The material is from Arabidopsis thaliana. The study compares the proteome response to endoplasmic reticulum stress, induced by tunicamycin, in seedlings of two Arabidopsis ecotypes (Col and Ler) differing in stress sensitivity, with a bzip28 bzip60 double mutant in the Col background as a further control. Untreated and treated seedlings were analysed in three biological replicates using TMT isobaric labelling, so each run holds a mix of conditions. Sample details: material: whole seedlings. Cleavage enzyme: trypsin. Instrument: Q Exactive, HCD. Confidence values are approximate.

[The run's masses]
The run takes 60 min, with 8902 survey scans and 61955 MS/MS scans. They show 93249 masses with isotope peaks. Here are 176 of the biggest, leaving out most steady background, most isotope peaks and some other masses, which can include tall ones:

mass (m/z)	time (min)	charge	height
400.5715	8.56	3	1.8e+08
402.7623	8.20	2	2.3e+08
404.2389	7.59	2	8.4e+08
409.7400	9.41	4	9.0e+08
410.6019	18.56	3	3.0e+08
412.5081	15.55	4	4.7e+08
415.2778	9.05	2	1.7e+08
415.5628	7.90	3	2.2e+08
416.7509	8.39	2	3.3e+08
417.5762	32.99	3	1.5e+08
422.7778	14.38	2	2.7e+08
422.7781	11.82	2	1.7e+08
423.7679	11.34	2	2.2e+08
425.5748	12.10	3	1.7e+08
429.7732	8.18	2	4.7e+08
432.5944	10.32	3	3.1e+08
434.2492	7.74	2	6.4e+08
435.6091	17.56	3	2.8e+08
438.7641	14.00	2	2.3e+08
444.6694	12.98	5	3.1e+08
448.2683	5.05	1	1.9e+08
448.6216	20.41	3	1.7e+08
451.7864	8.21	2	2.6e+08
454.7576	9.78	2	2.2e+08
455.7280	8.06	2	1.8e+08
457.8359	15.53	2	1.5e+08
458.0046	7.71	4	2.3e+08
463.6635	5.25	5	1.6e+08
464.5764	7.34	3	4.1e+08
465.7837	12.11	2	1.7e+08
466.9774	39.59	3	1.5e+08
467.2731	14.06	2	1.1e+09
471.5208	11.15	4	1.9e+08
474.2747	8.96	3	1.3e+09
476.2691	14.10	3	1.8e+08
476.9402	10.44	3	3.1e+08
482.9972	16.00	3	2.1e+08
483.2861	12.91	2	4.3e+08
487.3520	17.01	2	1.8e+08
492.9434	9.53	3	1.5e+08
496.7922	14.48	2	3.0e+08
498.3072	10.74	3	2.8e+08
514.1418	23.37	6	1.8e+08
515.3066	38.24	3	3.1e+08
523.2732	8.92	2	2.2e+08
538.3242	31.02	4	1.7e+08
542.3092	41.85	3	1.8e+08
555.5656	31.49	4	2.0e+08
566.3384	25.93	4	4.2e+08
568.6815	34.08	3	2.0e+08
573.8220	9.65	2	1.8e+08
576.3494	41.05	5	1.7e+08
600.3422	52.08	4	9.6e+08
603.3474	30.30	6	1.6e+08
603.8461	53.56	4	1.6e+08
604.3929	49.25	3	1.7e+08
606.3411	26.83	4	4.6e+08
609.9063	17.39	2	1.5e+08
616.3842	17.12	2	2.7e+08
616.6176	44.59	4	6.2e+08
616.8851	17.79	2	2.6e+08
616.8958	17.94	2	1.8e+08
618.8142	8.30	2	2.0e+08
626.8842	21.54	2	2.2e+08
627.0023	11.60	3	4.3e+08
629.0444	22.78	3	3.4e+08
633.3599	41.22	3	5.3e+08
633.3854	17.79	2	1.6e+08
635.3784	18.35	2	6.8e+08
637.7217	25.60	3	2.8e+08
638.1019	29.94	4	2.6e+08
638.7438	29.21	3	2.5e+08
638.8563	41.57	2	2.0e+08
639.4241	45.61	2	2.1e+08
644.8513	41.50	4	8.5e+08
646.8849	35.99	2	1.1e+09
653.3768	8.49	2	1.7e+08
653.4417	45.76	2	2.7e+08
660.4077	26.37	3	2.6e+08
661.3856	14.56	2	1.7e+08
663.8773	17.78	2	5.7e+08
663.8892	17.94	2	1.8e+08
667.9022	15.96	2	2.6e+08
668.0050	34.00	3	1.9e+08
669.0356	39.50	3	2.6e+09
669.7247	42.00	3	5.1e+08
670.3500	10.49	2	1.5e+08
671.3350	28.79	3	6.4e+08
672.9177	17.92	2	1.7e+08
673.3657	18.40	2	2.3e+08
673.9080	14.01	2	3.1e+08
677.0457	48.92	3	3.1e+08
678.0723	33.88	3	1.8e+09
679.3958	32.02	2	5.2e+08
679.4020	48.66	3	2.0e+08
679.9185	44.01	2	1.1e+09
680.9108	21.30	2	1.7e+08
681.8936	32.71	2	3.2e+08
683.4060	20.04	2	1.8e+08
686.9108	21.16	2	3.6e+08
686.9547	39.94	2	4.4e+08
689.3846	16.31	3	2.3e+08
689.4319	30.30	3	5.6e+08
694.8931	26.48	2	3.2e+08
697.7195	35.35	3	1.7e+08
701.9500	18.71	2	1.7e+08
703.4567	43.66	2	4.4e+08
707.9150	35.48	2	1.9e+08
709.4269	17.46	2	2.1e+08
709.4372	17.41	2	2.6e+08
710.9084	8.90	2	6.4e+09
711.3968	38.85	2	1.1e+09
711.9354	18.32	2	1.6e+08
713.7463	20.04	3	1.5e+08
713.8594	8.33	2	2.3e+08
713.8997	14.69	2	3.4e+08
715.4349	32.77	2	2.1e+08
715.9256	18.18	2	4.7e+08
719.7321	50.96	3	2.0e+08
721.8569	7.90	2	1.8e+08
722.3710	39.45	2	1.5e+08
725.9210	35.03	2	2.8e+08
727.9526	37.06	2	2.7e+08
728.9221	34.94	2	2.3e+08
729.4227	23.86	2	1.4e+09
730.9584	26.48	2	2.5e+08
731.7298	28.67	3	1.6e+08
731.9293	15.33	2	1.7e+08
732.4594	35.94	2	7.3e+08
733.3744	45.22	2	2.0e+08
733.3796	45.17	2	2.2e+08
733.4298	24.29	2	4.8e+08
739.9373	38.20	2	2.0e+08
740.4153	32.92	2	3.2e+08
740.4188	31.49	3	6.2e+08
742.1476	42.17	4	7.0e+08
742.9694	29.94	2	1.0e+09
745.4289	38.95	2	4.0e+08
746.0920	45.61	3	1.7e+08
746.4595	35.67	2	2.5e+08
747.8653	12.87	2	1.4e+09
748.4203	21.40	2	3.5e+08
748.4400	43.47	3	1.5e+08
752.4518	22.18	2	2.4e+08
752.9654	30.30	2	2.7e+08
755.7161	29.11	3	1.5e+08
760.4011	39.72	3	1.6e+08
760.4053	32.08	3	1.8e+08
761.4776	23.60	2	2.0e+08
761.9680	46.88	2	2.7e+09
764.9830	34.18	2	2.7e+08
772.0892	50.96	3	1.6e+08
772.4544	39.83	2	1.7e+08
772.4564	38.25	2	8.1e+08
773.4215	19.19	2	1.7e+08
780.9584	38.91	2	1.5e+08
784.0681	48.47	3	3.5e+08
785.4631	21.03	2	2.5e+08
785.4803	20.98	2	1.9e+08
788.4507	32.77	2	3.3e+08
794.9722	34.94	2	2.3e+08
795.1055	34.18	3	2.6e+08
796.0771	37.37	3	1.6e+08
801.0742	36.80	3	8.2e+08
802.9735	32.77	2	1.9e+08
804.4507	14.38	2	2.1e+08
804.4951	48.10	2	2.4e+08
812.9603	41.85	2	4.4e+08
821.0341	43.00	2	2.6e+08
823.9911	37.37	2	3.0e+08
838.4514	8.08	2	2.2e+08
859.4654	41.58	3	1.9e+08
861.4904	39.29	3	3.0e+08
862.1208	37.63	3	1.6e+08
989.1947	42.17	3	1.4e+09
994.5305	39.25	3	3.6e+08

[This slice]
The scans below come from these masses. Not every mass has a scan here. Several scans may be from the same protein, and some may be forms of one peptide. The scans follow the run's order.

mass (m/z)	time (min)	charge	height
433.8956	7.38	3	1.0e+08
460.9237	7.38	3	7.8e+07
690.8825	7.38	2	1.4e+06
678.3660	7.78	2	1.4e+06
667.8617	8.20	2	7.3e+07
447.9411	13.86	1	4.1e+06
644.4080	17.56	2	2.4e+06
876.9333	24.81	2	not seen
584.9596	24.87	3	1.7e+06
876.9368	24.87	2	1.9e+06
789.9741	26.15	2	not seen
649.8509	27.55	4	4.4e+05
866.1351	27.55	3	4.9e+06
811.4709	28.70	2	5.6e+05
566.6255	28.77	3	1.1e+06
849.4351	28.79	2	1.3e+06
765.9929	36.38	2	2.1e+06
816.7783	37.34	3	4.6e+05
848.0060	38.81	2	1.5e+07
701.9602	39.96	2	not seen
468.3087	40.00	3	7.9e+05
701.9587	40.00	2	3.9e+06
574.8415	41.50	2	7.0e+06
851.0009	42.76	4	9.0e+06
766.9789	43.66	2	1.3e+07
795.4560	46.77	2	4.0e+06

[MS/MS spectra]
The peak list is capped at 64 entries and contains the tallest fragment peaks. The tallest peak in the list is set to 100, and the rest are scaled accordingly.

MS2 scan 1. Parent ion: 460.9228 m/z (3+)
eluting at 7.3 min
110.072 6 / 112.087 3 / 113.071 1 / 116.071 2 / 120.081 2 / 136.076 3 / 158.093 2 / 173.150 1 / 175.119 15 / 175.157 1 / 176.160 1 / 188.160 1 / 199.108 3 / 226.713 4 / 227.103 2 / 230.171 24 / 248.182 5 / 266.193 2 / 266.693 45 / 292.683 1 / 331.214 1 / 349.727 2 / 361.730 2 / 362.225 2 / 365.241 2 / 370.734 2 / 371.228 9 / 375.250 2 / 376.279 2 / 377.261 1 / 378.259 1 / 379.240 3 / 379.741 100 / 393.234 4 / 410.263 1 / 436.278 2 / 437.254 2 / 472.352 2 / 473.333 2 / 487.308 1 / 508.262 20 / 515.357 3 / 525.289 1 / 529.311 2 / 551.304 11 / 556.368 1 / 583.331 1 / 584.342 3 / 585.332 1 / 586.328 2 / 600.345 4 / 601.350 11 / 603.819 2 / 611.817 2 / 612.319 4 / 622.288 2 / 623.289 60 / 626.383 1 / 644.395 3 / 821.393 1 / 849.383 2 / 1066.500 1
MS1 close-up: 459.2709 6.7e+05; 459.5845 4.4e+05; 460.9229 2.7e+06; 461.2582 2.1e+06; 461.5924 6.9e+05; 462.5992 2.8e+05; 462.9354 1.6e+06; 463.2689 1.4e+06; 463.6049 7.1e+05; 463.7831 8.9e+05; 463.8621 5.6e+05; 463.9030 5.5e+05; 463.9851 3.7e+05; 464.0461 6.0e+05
Labelled peaks: y1 175.119, y2++ 266.693, y3++ 331.214, y4++ 379.741, y5++ 437.254, b1 393.234, b2 508.262, b3 623.289, b5 849.383, y1-NH3 158.093, y3-NH3 644.395, y4-H2O++ 370.734, y4-NH3++ 371.228, a1 365.241, a5 821.393, int PE-CO 199.108, int PE 227.103, int EK[+229.1629] 487.308, Imm-R-NH3 112.087, Imm-Y 136.076, intact tag 230.171
Peptide: [+229.1629]-YDDPEK[+229.1629]R
P(correct): 90%
Also possible: none
From: NADH dehydrogenase [ubiquinone] iron-sulfur protein 3 (NAD9, Q95748)

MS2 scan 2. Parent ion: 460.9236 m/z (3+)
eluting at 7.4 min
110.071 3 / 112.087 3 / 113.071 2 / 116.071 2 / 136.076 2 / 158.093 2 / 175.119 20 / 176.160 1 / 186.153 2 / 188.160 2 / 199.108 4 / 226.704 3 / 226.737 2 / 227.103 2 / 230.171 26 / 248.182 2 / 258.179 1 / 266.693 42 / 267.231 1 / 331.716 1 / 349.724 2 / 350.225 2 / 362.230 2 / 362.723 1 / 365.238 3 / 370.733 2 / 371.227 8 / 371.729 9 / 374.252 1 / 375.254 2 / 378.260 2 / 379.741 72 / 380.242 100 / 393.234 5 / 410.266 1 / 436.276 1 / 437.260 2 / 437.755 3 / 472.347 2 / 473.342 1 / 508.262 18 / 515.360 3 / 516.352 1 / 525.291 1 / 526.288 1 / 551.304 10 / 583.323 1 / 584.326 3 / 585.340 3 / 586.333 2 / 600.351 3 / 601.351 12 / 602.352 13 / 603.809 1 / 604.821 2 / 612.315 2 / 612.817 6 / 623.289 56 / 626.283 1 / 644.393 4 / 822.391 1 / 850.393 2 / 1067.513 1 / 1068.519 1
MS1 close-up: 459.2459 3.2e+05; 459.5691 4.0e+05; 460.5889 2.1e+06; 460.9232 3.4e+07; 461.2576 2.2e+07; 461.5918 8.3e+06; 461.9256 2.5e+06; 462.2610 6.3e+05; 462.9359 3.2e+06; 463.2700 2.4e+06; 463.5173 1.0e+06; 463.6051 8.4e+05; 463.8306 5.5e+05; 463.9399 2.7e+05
The same precursor as scan 1 and at about the same time. The peaks in common include that scan's b1, b2, b3, y1, y2++ and y4++.
Labelled peaks: y1 175.119, y2++ 266.693, y4++ 379.741, b1 393.234, b2 508.262, b3 623.289, y1-NH3 158.093, y2-NH3++ 258.179, y3-NH3 644.393, y4-H2O++ 370.733, y4-NH3++ 371.227, a1 365.238, int PE-CO 199.108, int PE 227.103, Imm-R-NH3 112.087, Imm-Y 136.076, intact tag 230.171
Peptide: [+229.1629]-YDDPEK[+229.1629]R
P(correct): 90%
Also possible: none
From: NADH dehydrogenase [ubiquinone] iron-sulfur protein 3 (NAD9, Q95748)

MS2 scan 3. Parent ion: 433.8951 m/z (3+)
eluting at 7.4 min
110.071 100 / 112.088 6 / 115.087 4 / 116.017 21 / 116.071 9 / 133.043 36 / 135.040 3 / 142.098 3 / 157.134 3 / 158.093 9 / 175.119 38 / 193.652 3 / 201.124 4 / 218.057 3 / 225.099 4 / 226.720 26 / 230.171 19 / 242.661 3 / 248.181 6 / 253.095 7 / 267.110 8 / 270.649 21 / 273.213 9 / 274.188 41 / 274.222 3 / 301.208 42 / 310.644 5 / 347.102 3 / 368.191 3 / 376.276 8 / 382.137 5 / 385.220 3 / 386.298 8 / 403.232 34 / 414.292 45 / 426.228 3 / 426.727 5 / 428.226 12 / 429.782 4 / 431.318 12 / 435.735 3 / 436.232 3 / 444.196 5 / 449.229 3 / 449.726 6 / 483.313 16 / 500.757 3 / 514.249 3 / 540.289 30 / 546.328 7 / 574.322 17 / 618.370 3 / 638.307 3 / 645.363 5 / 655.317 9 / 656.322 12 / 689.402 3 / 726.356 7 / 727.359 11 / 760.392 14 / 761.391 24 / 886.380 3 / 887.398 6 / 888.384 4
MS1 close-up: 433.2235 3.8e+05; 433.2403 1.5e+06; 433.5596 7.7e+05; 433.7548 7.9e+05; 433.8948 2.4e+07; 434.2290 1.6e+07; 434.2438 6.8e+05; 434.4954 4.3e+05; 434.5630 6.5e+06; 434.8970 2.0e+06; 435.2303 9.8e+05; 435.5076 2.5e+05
Labelled peaks: y1 175.119, y2 274.188, y3 403.232, y4 540.289, y4++ 270.649, y5 655.317, y6 726.356, y7 886.380, b1 301.208, b2 414.292, b3 574.322, b4 645.363, b5 760.392, b6++ 449.229, y1-NH3 158.093, y3-H2O 385.220, a1 273.213, a2 386.298, a3 546.328, prec-NH3+++ 428.226, int DH-CO 225.099, int DH 253.095, int HE 267.110, int C[+57.0215]AD 347.102, int DHE 382.137, Imm-H 110.071, Imm-R-NH3 112.088, Imm-C(cam) 133.043, intact tag 230.171
Peptide: [+229.1629]-ALC[+57.0215]ADHEVR
P(correct): 90%
Also possible: none
From: Small ribosomal subunit protein eS12z (RPS12A, Q9S9P1)

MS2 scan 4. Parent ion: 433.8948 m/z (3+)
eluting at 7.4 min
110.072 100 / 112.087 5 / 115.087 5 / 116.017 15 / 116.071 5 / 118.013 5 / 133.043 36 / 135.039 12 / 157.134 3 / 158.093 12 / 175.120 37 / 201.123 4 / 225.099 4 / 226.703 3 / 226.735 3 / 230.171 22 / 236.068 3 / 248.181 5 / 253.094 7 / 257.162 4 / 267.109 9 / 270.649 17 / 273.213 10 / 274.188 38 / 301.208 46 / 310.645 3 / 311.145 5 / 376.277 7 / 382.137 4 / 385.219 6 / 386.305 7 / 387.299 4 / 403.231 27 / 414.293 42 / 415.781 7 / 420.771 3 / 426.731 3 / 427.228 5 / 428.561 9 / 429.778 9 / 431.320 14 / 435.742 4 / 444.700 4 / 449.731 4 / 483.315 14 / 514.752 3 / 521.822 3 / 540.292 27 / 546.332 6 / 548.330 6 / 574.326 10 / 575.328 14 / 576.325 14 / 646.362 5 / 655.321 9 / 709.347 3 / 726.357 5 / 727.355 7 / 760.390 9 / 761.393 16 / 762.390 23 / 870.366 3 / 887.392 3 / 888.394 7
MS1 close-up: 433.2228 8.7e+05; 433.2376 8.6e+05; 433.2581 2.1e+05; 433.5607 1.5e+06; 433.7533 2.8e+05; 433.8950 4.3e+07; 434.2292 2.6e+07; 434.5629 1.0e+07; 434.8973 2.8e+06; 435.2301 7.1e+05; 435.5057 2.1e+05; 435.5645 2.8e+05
The same precursor as scan 3 and at about the same time. Recurring here: that scan's b5, y1, y2, y3, y4, y4++, y5 and y6.
Labelled peaks: y1 175.120, y2 274.188, y3 403.231, y4 540.292, y4++ 270.649, y5 655.321, y6 726.357, b1 301.208, b2 414.293, b3 574.326, b5 760.390, y1-NH3 158.093, y2-NH3 257.162, y3-H2O 385.219, a1 273.213, a3 546.332, int DH-CO 225.099, int DH 253.094, int HE 267.109, int DHE 382.137, Imm-H 110.072, Imm-R-NH3 112.087, Imm-C(cam) 133.043, intact tag 230.171
Peptide: [+229.1629]-ALC[+57.0215]ADHEVR
P(correct): 90%
Also possible: none
From: Small ribosomal subunit protein eS12z (RPS12A, Q9S9P1)

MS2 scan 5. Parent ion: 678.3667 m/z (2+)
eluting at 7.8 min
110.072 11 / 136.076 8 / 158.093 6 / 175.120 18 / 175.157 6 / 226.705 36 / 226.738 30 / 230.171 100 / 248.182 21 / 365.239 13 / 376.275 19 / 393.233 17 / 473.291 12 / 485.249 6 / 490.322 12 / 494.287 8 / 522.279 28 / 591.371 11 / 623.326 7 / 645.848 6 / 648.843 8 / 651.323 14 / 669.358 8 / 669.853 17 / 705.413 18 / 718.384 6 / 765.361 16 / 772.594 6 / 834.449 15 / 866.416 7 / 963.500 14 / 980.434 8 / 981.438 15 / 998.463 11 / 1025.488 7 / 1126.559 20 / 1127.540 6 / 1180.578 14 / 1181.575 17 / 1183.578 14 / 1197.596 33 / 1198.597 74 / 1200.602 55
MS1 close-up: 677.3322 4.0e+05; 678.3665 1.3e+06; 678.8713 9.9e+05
Labelled peaks: y1 376.275, y2 490.322, y3 591.371, y4 705.413, y5 834.449, y6 963.500, b1 393.233, b2 522.279, b3 651.323, b4 765.361, b5 866.416, y2-NH3 473.291, a1 365.239, a2 494.287, a3 623.326, prec-H2O++ 669.358, prec-NH3++ 669.853, Imm-Y 136.076, intact tag 230.171
Peptide: [+229.1629]-YEENTNK[+229.1629]
P(correct): 90%
Also possible: none
From: Squalene synthase 1 (SQS1, P53799)

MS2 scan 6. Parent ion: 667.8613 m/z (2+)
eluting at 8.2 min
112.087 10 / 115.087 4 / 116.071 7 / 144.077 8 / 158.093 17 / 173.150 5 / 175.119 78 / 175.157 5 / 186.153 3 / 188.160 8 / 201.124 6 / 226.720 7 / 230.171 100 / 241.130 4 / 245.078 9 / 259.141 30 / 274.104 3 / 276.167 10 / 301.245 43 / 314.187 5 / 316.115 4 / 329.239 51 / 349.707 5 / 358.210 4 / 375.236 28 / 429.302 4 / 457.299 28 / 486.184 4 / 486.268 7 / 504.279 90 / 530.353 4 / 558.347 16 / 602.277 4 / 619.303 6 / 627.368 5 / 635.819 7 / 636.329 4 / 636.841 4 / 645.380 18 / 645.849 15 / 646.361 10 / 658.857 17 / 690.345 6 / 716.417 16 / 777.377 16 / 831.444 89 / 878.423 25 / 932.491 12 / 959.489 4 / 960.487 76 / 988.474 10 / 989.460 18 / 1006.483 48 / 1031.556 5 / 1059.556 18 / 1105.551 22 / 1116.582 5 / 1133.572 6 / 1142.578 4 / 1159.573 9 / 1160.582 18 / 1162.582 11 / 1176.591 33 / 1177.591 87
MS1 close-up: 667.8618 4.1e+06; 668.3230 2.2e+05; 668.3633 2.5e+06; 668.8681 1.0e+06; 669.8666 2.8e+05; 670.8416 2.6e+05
Labelled peaks: y1 175.119, y2 276.167, y3 375.236, y4 504.279, y5 619.303, y6 690.345, y7 777.377, y8 878.423, y9 1006.483, b1 329.239, b2 457.299, b3 558.347, b4 645.380, b5 716.417, b6 831.444, b7 960.487, b8 1059.556, y1-NH3 158.093, y2-NH3 259.141, y3-NH3 358.210, y4-H2O 486.268, y5-NH3 602.277, y9-H2O 988.474, y9-NH3 989.460, b4-H2O 627.368, a1 301.245, a2 429.302, a3 530.353, a7 932.491, a8 1031.556, prec-H2O++ 658.857, int VT 201.124, int DE 245.078, int SAD 274.104, int ADE 316.115, Imm-R-NH3 112.087, intact tag 230.171
Peptide: [+229.1629]-VQTSADEVTR
P(correct): 90%
Also possible: none
From: NADH dehydrogenase [ubiquinone] iron-sulfur protein 3 (NAD9, Q95748)

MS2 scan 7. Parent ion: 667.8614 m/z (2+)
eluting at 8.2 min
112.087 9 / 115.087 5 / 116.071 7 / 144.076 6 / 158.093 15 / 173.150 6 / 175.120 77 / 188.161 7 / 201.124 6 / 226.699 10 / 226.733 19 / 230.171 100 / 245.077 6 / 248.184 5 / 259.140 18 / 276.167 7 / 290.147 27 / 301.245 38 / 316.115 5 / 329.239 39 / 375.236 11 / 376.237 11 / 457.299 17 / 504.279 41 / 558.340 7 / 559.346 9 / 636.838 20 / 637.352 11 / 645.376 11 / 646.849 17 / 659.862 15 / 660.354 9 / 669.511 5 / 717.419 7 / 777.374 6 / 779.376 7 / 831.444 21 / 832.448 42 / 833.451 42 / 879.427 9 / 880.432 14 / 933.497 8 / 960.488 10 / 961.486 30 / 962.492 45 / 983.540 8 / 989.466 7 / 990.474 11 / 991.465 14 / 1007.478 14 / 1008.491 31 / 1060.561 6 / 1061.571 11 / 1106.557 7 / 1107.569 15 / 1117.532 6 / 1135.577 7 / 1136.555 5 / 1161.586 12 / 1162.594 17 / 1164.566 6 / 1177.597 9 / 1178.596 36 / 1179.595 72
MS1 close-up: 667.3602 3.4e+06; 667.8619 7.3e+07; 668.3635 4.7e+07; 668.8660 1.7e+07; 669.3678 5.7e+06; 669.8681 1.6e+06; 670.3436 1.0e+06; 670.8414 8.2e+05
The same precursor as scan 6 and at about the same time. Recurring here: scan 6's b4, b6, b7, y1, y2, y3, y4 and y7.
Labelled peaks: y1 175.120, y2 276.167, y3 375.236, y4 504.279, y7 777.374, b1 329.239, b2 457.299, b4 645.376, b6 831.444, b7 960.488, y1-NH3 158.093, y2-NH3 259.140, a1 301.245, int ADE 316.115, Imm-R-NH3 112.087, intact tag 230.171
Peptide: [+229.1629]-VQTSADEVTR
P(correct): 90%
Also possible: none
From: NADH dehydrogenase [ubiquinone] iron-sulfur protein 3 (NAD9, Q95748)

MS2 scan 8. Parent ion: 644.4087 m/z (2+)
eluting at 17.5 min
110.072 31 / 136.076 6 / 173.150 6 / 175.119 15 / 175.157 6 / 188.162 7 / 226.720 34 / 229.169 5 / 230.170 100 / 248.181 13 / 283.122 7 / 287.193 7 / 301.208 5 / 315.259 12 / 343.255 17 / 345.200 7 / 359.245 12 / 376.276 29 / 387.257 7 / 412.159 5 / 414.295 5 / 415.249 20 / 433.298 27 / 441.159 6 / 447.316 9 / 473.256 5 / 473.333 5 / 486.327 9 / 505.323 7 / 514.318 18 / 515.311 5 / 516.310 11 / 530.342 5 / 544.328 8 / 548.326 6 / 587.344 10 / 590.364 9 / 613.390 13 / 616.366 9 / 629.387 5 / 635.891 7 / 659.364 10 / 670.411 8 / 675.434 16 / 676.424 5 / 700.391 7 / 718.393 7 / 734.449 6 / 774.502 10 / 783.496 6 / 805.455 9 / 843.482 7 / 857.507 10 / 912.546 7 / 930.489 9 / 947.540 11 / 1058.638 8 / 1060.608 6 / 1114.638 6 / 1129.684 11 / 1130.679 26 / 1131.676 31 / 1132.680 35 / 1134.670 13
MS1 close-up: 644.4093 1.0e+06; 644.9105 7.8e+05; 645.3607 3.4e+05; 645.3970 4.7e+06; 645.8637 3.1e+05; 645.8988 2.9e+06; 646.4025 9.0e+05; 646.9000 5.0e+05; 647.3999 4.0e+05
Labelled peaks: y1 376.276, y2 505.323, y4 675.434, y5 774.502, b1 287.193, b2 415.249, b3 514.318, b4 613.390, b5 670.411, b6 783.496, b7 912.546, y1-NH3 359.245, a2 387.257, a3 486.327, prec-NH3++ 635.891, intact tag 230.170
Peptide: [+229.1629]-GQVVGLEK[+229.1629]
P(correct): 99%
Also possible: none
From: Uncharacterized protein (AXX17_At5g27230, A0A178UAG0)

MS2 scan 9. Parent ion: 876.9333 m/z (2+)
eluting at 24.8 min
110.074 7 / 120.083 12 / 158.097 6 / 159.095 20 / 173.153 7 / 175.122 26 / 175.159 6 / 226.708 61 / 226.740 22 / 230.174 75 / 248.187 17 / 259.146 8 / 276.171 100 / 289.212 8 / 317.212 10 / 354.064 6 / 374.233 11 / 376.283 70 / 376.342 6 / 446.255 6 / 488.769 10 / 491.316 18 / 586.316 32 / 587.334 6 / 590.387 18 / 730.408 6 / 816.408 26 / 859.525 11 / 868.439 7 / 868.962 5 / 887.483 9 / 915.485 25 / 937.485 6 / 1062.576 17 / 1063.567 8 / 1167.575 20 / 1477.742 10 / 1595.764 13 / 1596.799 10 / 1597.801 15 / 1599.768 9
Labelled peaks: y1 175.122, y2 276.171, y7 937.485, y9 1167.575, b1 317.212, b2 374.233, b4 586.316, b6 816.408, b7 915.485, b8 1062.576, b11 1477.742, y1-NH3 158.097, y2-NH3 259.146, a1 289.212, a7 887.483, prec-NH3++ 868.439, Imm-F 120.083, Imm-W 159.095, intact tag 230.174, b8 M+1 1063.567
Peptide: [+229.1629]-SGPDTEVFWNDTR
P(correct): 99%
Also possible: none
From: Eukaryotic translation initiation factor 3 subunit B (TIF3B1, Q9C5Z1)

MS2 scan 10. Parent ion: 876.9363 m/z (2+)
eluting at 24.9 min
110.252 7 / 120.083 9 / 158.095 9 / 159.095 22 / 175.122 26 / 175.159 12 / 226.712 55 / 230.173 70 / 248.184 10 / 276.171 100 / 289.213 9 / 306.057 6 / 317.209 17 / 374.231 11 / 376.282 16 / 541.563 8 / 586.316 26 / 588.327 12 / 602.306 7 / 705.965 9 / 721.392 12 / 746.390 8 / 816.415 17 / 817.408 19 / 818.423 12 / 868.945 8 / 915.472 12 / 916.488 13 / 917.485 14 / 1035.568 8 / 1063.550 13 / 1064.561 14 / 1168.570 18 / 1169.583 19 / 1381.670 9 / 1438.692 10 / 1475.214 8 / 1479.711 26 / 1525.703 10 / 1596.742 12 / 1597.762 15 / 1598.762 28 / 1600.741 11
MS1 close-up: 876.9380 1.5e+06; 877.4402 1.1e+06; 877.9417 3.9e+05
Same precursor as scan 9 and at about the same time. Shared peaks include that scan's b1, b2, b4, b6, b7, y1 and y2.
Labelled peaks: y1 175.122, y2 276.171, b1 317.209, b2 374.231, b4 586.316, b6 816.415, b7 915.472, y1-NH3 158.095, a1 289.213, Imm-F 120.083, Imm-W 159.095, intact tag 230.173, b7 M+1 916.488, b7 M+2 917.485
Peptide: [+229.1629]-SGPDTEVFWNDTR
P(correct): 99%
Also possible: none
From: Eukaryotic translation initiation factor 3 subunit B (TIF3B1, Q9C5Z1)

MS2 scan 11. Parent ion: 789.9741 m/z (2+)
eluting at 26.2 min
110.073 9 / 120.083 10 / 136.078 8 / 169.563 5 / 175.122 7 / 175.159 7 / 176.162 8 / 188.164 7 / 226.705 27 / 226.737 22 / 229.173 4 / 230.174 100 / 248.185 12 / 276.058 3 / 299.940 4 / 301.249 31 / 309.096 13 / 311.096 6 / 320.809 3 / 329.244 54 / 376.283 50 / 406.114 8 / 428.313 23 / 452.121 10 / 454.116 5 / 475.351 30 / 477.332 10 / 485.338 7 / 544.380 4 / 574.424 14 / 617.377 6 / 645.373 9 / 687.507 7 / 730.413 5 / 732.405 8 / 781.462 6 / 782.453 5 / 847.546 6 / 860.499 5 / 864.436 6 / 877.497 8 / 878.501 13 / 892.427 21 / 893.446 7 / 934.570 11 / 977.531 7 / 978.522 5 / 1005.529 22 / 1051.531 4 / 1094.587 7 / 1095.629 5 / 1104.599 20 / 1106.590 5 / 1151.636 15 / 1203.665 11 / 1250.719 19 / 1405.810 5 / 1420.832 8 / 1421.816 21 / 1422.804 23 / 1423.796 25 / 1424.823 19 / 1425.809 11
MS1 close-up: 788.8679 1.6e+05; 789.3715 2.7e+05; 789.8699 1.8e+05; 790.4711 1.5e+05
Labelled peaks: y1 376.283, y2 475.351, y3 574.424, y4 687.507, y5 847.546, y6 934.570, y7 1094.587, y8 1151.636, y9 1250.719, b1 329.244, b2 428.313, b3 485.338, b4 645.373, b5 732.405, b6 892.427, b7 1005.529, b8 1104.599, b9 1203.665, a1 301.249, a4 617.377, a6 864.436, a7 977.531, prec-NH3++ 781.462, intact tag 230.174, b6 M+1 893.446, a7 M+1 978.522
Peptide: [+229.1629]-VVGC[+57.0215]SC[+57.0215]LVVK[+229.1629]
P(correct): 99%
Also possible: none
From: Small ribosomal subunit protein eS12z (RPS12A, Q9S9P1)

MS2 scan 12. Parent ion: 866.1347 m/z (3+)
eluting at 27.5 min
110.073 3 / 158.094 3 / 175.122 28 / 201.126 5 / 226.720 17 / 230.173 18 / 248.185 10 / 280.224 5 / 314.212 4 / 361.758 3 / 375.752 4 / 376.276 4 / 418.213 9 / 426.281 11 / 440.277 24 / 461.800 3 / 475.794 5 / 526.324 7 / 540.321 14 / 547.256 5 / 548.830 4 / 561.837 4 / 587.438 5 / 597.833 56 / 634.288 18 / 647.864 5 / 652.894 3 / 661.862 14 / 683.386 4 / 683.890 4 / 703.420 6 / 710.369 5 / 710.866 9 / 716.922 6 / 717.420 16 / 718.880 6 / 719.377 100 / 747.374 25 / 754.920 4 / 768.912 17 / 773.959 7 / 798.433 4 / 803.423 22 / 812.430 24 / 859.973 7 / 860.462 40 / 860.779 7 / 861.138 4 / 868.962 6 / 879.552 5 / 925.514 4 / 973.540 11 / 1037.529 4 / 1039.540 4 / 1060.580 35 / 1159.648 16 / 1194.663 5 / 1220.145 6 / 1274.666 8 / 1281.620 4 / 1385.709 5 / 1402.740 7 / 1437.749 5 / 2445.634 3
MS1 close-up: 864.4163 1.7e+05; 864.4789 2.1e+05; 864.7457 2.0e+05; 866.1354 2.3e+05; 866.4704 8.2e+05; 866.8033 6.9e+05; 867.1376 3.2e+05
Labelled peaks: y1 175.122, y3 418.213, y4 547.256, y5 634.288, y6 747.374, y7 860.462, y8 973.540, y9 1060.580, y10 1159.648, y11 1274.666, y12 1402.740, b1 587.438, b2++ 375.752, b3 879.552, b3++ 440.277, b4++ 475.794, b5++ 540.321, b6 1194.663, b6++ 597.833, b7++ 661.862, b8 1437.749, b8++ 719.377, b9++ 768.912, b10++ 812.430, b12++ 925.514, y1-NH3 158.094, y12-NH3 1385.709, b8-H2O++ 710.369, b8-NH3++ 710.866, b10-H2O++ 803.423, b11-H2O++ 859.973, int SL 201.126, int SLL 314.212, intact tag 230.173
Peptide: [+229.1629]-K[+229.1629]YEAEDQDVSLLLSEQDR
P(correct): 99%
Also possible: none
From: Eukaryotic translation initiation factor 3 subunit B (TIF3B1, Q9C5Z1)

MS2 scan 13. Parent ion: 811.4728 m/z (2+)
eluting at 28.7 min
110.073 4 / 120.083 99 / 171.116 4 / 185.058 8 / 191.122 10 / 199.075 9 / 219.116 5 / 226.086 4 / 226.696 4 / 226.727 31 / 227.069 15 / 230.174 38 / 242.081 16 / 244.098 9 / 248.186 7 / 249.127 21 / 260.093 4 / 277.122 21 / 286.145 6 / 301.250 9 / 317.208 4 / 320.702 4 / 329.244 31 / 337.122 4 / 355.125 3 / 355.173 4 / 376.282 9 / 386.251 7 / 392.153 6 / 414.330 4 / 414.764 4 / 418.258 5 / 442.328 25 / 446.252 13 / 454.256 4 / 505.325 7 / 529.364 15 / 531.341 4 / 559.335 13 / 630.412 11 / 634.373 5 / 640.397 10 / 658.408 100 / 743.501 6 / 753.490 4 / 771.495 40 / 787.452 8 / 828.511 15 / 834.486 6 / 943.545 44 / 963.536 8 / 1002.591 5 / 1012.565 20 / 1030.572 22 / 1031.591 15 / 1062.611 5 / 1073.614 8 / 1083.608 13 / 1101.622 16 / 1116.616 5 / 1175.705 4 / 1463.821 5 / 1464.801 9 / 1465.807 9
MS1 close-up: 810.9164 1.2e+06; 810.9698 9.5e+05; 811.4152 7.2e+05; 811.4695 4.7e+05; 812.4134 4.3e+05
Labelled peaks: y1 376.282, y2 505.325, y3 634.373, y5 834.486, y6 963.536, y7 1062.611, y8 1175.705, b1 317.208, b2 446.252, b3 559.335, b4 658.408, b5 787.452, b8 1116.616, b4-H2O 640.397, a2 418.258, a3 531.341, a4 630.412, intact tag 230.174
Peptide: [+229.1629]-SELVESLEEK[+229.1629] at M+1
P(correct): 99%
Also possible: none
From: Uncharacterized protein (AXX17_At5g27230, A0A178UAG0)

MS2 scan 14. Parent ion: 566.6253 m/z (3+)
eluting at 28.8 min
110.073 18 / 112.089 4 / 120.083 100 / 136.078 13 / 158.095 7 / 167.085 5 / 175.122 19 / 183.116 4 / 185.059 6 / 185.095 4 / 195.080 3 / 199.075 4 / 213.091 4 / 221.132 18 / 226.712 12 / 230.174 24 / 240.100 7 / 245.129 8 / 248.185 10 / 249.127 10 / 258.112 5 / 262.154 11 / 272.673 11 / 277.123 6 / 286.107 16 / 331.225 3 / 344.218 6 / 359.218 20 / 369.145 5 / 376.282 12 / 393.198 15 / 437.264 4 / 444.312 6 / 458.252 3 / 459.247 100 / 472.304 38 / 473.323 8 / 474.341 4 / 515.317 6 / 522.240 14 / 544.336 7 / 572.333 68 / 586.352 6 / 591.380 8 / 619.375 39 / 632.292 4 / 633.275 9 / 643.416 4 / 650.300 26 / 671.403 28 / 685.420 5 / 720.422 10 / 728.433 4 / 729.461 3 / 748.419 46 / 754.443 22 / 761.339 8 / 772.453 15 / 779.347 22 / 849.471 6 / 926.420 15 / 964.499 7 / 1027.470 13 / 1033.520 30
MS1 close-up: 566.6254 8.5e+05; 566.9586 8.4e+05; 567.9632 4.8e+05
Labelled peaks: y1 175.122, y2 262.154, y3 393.198, y4 522.240, y5 650.300, y6 779.347, y7 926.420, y8 1027.470, b1 344.218, b2 459.247, b3 572.333, b4 671.403, b5 772.453, y1-NH3 158.095, y2-NH3 245.129, y5-H2O 632.292, y5-NH3 633.275, y6-H2O 761.339, b5-H2O 754.443, a3 544.336, a4 643.416, int TF-CO 221.132, int EQ-H2O 240.100, int TF 249.127, int EQ 258.112, int FE 277.123, Imm-R-NH3 112.089, Imm-F 120.083, intact tag 230.174
Peptide: [+229.1629]-NDIVTFEQEMSR
P(correct): 99%
Also possible: none
From: Terpenoid synthase 25 (TPS25, Q9LIA1)

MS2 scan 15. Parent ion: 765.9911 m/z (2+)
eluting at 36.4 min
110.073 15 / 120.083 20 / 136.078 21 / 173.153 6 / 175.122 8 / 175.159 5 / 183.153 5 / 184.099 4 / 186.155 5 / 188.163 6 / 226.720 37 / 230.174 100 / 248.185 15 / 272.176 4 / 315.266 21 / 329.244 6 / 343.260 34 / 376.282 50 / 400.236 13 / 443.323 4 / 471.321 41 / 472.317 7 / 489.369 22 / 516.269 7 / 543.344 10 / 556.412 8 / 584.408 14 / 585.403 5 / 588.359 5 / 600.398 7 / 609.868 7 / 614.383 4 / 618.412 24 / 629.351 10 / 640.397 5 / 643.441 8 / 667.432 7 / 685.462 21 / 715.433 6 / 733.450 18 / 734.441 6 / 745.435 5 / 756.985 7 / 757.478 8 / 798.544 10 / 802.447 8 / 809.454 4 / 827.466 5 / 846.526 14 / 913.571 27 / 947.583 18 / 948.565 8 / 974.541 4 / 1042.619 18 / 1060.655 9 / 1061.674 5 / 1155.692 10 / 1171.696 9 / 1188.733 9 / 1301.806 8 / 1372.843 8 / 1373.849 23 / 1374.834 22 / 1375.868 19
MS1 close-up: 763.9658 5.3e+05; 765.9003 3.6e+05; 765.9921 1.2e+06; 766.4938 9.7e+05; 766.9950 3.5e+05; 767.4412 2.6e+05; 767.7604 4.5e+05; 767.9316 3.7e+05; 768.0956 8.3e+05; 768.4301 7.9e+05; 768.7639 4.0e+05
Labelled peaks: y1 376.282, y2 489.369, y3 618.412, y4 733.450, y5 846.526, y6 947.583, y7 1060.655, y8 1188.733, b1 343.260, b2 471.321, b3 584.408, b4 685.462, b5 798.544, b6 913.571, b7 1042.619, b8 1155.692, y3-H2O 600.398, y4-H2O 715.433, y8-NH3 1171.696, a1 315.266, a2 443.323, a3 556.412, prec-H2O++ 756.985, prec-NH3++ 757.478, intact tag 230.174, b2 M+1 472.317, b3 M+1 585.403, y4 M+1 734.441, y7 M+1 1061.674
Peptide: [+229.1629]-LQLTIDEIK[+229.1629]
P(correct): 99%
Also possible: none
From: Terpenoid synthase 25 (TPS25, Q9LIA1)

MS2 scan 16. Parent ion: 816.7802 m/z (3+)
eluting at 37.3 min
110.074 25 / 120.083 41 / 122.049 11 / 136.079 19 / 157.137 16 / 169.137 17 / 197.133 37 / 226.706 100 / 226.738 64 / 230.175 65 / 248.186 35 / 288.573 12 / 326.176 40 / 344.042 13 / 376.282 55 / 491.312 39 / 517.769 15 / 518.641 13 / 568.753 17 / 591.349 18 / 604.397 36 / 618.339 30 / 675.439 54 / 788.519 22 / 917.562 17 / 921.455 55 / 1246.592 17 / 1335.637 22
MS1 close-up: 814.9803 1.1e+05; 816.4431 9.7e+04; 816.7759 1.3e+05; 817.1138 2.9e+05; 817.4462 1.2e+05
Labelled peaks: y1 376.282, y2 491.312, y3 604.397, y4 675.439, y5 788.519, y6 917.562, b4 618.339, b7 921.455, b11 1335.637, b10-H2O 1246.592, int PVE 326.176, intact tag 230.175
Peptide: [+229.1629]-SVSDSTDLDDAPVEIALDK[+229.1629]
P(correct): 99%
Also possible: none
From: hypothetical protein (AN1_LOCUS21945, A0A654G0L5)

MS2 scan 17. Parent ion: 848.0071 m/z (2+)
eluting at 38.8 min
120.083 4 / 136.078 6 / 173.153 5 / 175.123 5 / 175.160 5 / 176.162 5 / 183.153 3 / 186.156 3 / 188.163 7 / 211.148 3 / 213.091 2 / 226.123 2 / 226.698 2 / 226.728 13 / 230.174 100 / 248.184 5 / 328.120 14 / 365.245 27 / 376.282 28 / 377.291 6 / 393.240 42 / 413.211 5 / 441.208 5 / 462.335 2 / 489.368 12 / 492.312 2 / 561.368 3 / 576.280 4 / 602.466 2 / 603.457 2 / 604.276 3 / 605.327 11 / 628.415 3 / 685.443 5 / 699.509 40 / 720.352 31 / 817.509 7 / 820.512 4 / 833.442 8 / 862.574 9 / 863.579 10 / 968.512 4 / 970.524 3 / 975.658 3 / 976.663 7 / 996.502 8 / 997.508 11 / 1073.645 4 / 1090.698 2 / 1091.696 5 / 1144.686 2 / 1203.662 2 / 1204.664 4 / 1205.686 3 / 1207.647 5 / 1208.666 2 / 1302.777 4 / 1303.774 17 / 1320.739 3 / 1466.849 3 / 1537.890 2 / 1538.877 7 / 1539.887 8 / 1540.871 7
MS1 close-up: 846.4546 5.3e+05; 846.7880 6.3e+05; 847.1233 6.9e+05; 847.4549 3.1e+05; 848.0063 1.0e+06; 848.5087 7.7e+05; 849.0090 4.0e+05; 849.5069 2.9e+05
Labelled peaks: y1 376.282, y2 489.368, y4 699.509, y5 862.574, y6 975.658, y7 1090.698, y9 1302.777, b1 393.240, b3 605.327, b4 720.352, b5 833.442, b6 996.502, a1 365.245, a6 968.512, int PL-CO 183.153, int PL 211.148, int PD 213.091, int PDD 328.120, int PDDI 441.208, int PDDIY 604.276, Imm-Y 136.078, intact tag 230.174, y1 M+1 377.291
Peptide: [+229.1629]-YPDDIYPLLK[+229.1629]
P(correct): 99%
Also possible: none
From: Squalene synthase 1 (SQS1, P53799)

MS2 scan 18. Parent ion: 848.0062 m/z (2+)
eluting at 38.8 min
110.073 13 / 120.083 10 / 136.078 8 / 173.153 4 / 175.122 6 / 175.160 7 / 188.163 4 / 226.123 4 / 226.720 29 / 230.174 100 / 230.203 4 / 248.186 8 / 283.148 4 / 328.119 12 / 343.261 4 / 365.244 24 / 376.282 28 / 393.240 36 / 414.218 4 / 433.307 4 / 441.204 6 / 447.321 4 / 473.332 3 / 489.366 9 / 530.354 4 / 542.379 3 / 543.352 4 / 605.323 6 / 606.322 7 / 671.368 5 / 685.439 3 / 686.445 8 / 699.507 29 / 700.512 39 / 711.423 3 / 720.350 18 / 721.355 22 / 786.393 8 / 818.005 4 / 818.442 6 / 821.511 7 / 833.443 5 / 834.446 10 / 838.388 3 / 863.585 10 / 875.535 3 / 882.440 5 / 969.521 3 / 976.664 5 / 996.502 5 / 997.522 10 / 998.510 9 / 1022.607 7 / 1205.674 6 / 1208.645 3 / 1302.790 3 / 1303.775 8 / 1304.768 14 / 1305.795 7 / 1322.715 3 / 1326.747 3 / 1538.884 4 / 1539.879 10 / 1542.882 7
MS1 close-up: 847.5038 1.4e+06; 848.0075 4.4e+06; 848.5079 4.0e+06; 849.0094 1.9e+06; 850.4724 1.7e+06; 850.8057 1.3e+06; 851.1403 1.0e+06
The same precursor as scan 17 and at about the same time. Shared peaks include that scan's b1, b3, b4, b5, b6, y1, y2 and y4.
Labelled peaks: y1 376.282, y2 489.366, y4 699.507, b1 393.240, b3 605.323, b4 720.350, b5 833.443, b6 996.502, a1 365.244, int PDD 328.119, int PDDI 441.204, Imm-Y 136.078, intact tag 230.174
Peptide: [+229.1629]-YPDDIYPLLK[+229.1629]
P(correct): 99%
Also possible: none
From: Squalene synthase 1 (SQS1, P53799)

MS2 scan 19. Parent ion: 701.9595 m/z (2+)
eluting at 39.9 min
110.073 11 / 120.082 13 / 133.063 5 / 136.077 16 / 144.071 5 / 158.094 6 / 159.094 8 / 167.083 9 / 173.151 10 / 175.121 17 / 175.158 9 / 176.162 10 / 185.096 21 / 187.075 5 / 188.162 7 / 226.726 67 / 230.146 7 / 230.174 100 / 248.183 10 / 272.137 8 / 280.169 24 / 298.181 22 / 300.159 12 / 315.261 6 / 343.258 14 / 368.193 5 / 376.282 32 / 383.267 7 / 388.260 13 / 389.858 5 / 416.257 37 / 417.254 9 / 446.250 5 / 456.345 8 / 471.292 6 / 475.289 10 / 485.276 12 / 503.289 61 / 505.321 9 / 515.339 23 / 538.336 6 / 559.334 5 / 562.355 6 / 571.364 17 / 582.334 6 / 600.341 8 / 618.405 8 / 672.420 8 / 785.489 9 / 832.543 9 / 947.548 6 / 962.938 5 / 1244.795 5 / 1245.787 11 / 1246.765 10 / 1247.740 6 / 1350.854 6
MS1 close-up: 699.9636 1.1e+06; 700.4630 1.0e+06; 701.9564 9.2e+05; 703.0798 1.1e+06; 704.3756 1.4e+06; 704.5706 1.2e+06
Labelled peaks: y1 376.282, y2 505.321, y3 618.405, y5 832.543, y6 947.548, b1 343.258, b2 456.345, b3 571.364, b4 672.420, b5 785.489, a1 315.261, intact tag 230.174
Peptide: [+229.1629]-LLDTLIEK[+229.1629]
P(correct): 99%
Also possible: none
From: Large ribosomal subunit protein mL102 (rPPR5) (At2g37230, Q9ZUU3)

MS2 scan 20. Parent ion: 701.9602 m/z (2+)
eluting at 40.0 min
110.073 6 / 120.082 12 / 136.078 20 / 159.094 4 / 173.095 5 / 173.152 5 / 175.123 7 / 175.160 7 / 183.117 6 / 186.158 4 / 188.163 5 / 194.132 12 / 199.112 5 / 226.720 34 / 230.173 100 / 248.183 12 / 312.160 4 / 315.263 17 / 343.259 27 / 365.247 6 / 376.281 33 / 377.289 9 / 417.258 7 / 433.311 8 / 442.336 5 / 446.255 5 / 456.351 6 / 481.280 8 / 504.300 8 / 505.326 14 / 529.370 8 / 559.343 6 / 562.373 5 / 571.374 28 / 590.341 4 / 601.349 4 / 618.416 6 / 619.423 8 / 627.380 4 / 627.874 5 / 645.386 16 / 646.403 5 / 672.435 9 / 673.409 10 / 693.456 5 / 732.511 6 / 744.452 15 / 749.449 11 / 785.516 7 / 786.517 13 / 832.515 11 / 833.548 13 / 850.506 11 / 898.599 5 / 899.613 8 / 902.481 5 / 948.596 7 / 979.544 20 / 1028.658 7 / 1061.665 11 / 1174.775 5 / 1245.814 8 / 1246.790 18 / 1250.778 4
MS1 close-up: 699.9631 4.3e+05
Same precursor as scan 19 and at about the same time. The peaks in common include that scan's b1, b2, b3, b4, y1, y2 and y3.
Labelled peaks: y1 376.281, y2 505.326, y3 618.416, b1 343.259, b2 456.351, b3 571.374, b4 672.435, b5 785.516, b6 898.599, a1 315.263, prec-NH3++ 693.456, intact tag 230.173, y1 M+1 377.289
Peptide: [+229.1629]-LLDTLIEK[+229.1629]
P(correct): 99%
Also possible: none
From: Large ribosomal subunit protein mL102 (rPPR5) (At2g37230, Q9ZUU3)

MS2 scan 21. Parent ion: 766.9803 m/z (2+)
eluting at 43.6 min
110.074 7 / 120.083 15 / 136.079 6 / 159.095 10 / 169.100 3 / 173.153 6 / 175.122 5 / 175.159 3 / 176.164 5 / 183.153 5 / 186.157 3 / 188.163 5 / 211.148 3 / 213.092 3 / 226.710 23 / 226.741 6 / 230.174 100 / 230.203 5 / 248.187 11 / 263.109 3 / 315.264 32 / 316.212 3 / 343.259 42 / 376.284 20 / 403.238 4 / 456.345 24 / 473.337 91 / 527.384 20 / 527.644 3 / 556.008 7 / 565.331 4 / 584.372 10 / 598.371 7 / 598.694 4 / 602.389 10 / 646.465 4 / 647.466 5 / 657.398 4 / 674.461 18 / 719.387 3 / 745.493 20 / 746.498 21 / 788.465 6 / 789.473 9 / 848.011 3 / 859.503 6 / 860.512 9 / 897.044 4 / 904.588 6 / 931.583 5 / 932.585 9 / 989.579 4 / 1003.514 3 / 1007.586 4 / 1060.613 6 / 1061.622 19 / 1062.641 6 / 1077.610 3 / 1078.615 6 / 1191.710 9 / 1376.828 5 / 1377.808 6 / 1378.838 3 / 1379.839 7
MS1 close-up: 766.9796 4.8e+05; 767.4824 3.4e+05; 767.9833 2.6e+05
Labelled peaks: y1 376.284, y2 473.337, y3 602.389, y4 788.465, y5 859.503, y7 1077.610, b1 343.259, b2 456.345, b3 527.384, b4 674.461, b5 745.493, b6 931.583, b7 1060.613, y3-H2O 584.372, a1 315.264, a4 646.465, int IAFA 403.238, Imm-F 120.083, Imm-W 159.095, intact tag 230.174
Peptide: [+229.1629]-IIAFAWEPK[+229.1629]
P(correct): 99%
Also possible: none
From: Eukaryotic translation initiation factor 3 subunit B (TIF3B1, Q9C5Z1)

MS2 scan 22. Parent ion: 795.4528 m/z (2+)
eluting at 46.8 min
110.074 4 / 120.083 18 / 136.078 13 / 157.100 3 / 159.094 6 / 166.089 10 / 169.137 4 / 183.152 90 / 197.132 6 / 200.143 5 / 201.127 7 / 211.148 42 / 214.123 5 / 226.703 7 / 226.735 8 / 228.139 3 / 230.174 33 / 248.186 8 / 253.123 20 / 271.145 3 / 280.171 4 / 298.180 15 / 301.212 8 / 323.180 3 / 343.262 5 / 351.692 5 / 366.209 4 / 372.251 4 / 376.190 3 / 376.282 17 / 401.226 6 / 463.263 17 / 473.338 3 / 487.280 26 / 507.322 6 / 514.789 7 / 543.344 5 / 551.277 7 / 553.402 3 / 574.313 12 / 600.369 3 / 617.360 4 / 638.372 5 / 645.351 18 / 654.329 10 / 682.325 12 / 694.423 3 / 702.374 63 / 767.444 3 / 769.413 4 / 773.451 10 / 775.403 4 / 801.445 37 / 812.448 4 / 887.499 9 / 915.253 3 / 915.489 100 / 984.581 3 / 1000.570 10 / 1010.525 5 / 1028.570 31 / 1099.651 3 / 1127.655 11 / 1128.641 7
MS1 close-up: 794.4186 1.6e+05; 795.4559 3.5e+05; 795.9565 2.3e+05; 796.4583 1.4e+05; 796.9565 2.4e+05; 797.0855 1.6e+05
Labelled peaks: y1 166.089, y2 253.123, y3 366.209, y4 463.263, b1 301.212, b2 372.251, b3 487.280, b4 574.313, b5 645.351, b6 702.374, b7 801.445, b8 915.489, b9 1028.570, b10 1127.655, a5 617.360, a7 773.451, a8 887.499, a9 1000.570, a10 1099.651, int GV 157.100, int VP-CO 169.137, int PI-CO 183.152, int VP 197.132, int NI-CO 200.143, int IS 201.127, int PI 211.148, int VN 214.123, int NI 228.139, int GVN 271.145, int PIS-H2O 280.171, int PIS 298.180, Imm-F 120.083, intact tag 230.174, b10 M+1 1128.641
Peptide: [+229.1629]-AADSAGVNIVPISF
P(correct): 99%
Also possible: none
From: 4-hydroxy-tetrahydrodipicolinate reductase 1, chloroplastic (DAPB1, O80574)

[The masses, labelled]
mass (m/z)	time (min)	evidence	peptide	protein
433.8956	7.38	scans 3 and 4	[+229.1629]-ALC[+57.0215]ADHEVR	RPS12A
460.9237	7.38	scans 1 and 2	[+229.1629]-YDDPEK[+229.1629]R	NAD9
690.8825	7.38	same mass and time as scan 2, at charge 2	[+229.1629]-YDDPEK[+229.1629]R	NAD9
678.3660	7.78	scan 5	[+229.1629]-YEENTNK[+229.1629]	SQS1
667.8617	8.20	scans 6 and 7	[+229.1629]-VQTSADEVTR	NAD9
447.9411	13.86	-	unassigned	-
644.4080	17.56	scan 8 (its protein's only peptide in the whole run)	[+229.1629]-GQVVGLEK[+229.1629]	Uncharacterized protein (A0A178UAG0) (rests on one peptide)
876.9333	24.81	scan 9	[+229.1629]-SGPDTEVFWNDTR	TIF3B1
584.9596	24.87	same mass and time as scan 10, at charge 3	[+229.1629]-SGPDTEVFWNDTR	TIF3B1
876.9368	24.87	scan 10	[+229.1629]-SGPDTEVFWNDTR	TIF3B1
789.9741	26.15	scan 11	[+229.1629]-VVGC[+57.0215]SC[+57.0215]LVVK[+229.1629]	RPS12A
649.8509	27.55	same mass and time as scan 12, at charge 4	[+229.1629]-K[+229.1629]YEAEDQDVSLLLSEQDR	TIF3B1
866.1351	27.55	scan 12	[+229.1629]-K[+229.1629]YEAEDQDVSLLLSEQDR	TIF3B1
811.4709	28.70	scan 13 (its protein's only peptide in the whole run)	[+229.1629]-SELVESLEEK[+229.1629] at M+1	Uncharacterized protein (A0A178UAG0) (rests on one peptide)
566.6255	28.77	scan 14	[+229.1629]-NDIVTFEQEMSR	TPS25
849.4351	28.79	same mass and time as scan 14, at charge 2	[+229.1629]-NDIVTFEQEMSR	TPS25
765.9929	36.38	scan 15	[+229.1629]-LQLTIDEIK[+229.1629]	TPS25
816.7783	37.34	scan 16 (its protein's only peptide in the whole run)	[+229.1629]-SVSDSTDLDDAPVEIALDK[+229.1629]	hypothetical protein (A0A654G0L5) (rests on one peptide)
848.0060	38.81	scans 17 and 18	[+229.1629]-YPDDIYPLLK[+229.1629]	SQS1
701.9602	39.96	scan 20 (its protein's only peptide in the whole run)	[+229.1629]-LLDTLIEK[+229.1629]	At2g37230 (rests on one peptide)
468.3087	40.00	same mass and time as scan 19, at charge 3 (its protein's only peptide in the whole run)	[+229.1629]-LLDTLIEK[+229.1629]	At2g37230 (rests on one peptide)
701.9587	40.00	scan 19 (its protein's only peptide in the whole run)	[+229.1629]-LLDTLIEK[+229.1629]	At2g37230 (rests on one peptide)
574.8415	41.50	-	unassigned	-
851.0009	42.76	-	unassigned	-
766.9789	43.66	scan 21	[+229.1629]-IIAFAWEPK[+229.1629]	TIF3B1
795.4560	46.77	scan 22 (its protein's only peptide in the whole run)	[+229.1629]-AADSAGVNIVPISF	DAPB1 (rests on one peptide)

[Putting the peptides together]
- Scans 1, 2, 6 and 7: 2 peptides of NADH dehydrogenase [ubiquinone] iron-sulfur protein 3 (NAD9, Q95748). These scans cover residues 88-97 and 157-163 of its 190 residues.
- Scans 3, 4 and 11: 2 peptides of Small ribosomal subunit protein eS12z (RPS12A, Q9S9P1). These scans cover residues 80-88 and 116-125 of its 144 residues.
- Scans 5, 17 and 18: 2 peptides of Squalene synthase 1 (SQS1, P53799). These scans cover residues 10-19 and 247-253 of its 410 residues.
- Scans 8 and 13: 2 peptides of Uncharacterized protein (AXX17_At5g27230, A0A178UAG0). These scans cover residues 238-247 and 305-312 of its 628 residues.
- Scans 9, 10, 12 and 21: 3 peptides of Eukaryotic translation initiation factor 3 subunit B (TIF3B1, Q9C5Z1). These scans cover residues 185-197, 463-471 and 630-647 of its 712 residues.
- Scans 14 and 15: 2 peptides of Terpenoid synthase 25 (TPS25, Q9LIA1). These scans cover residues 417-425 and 500-511 of its 603 residues.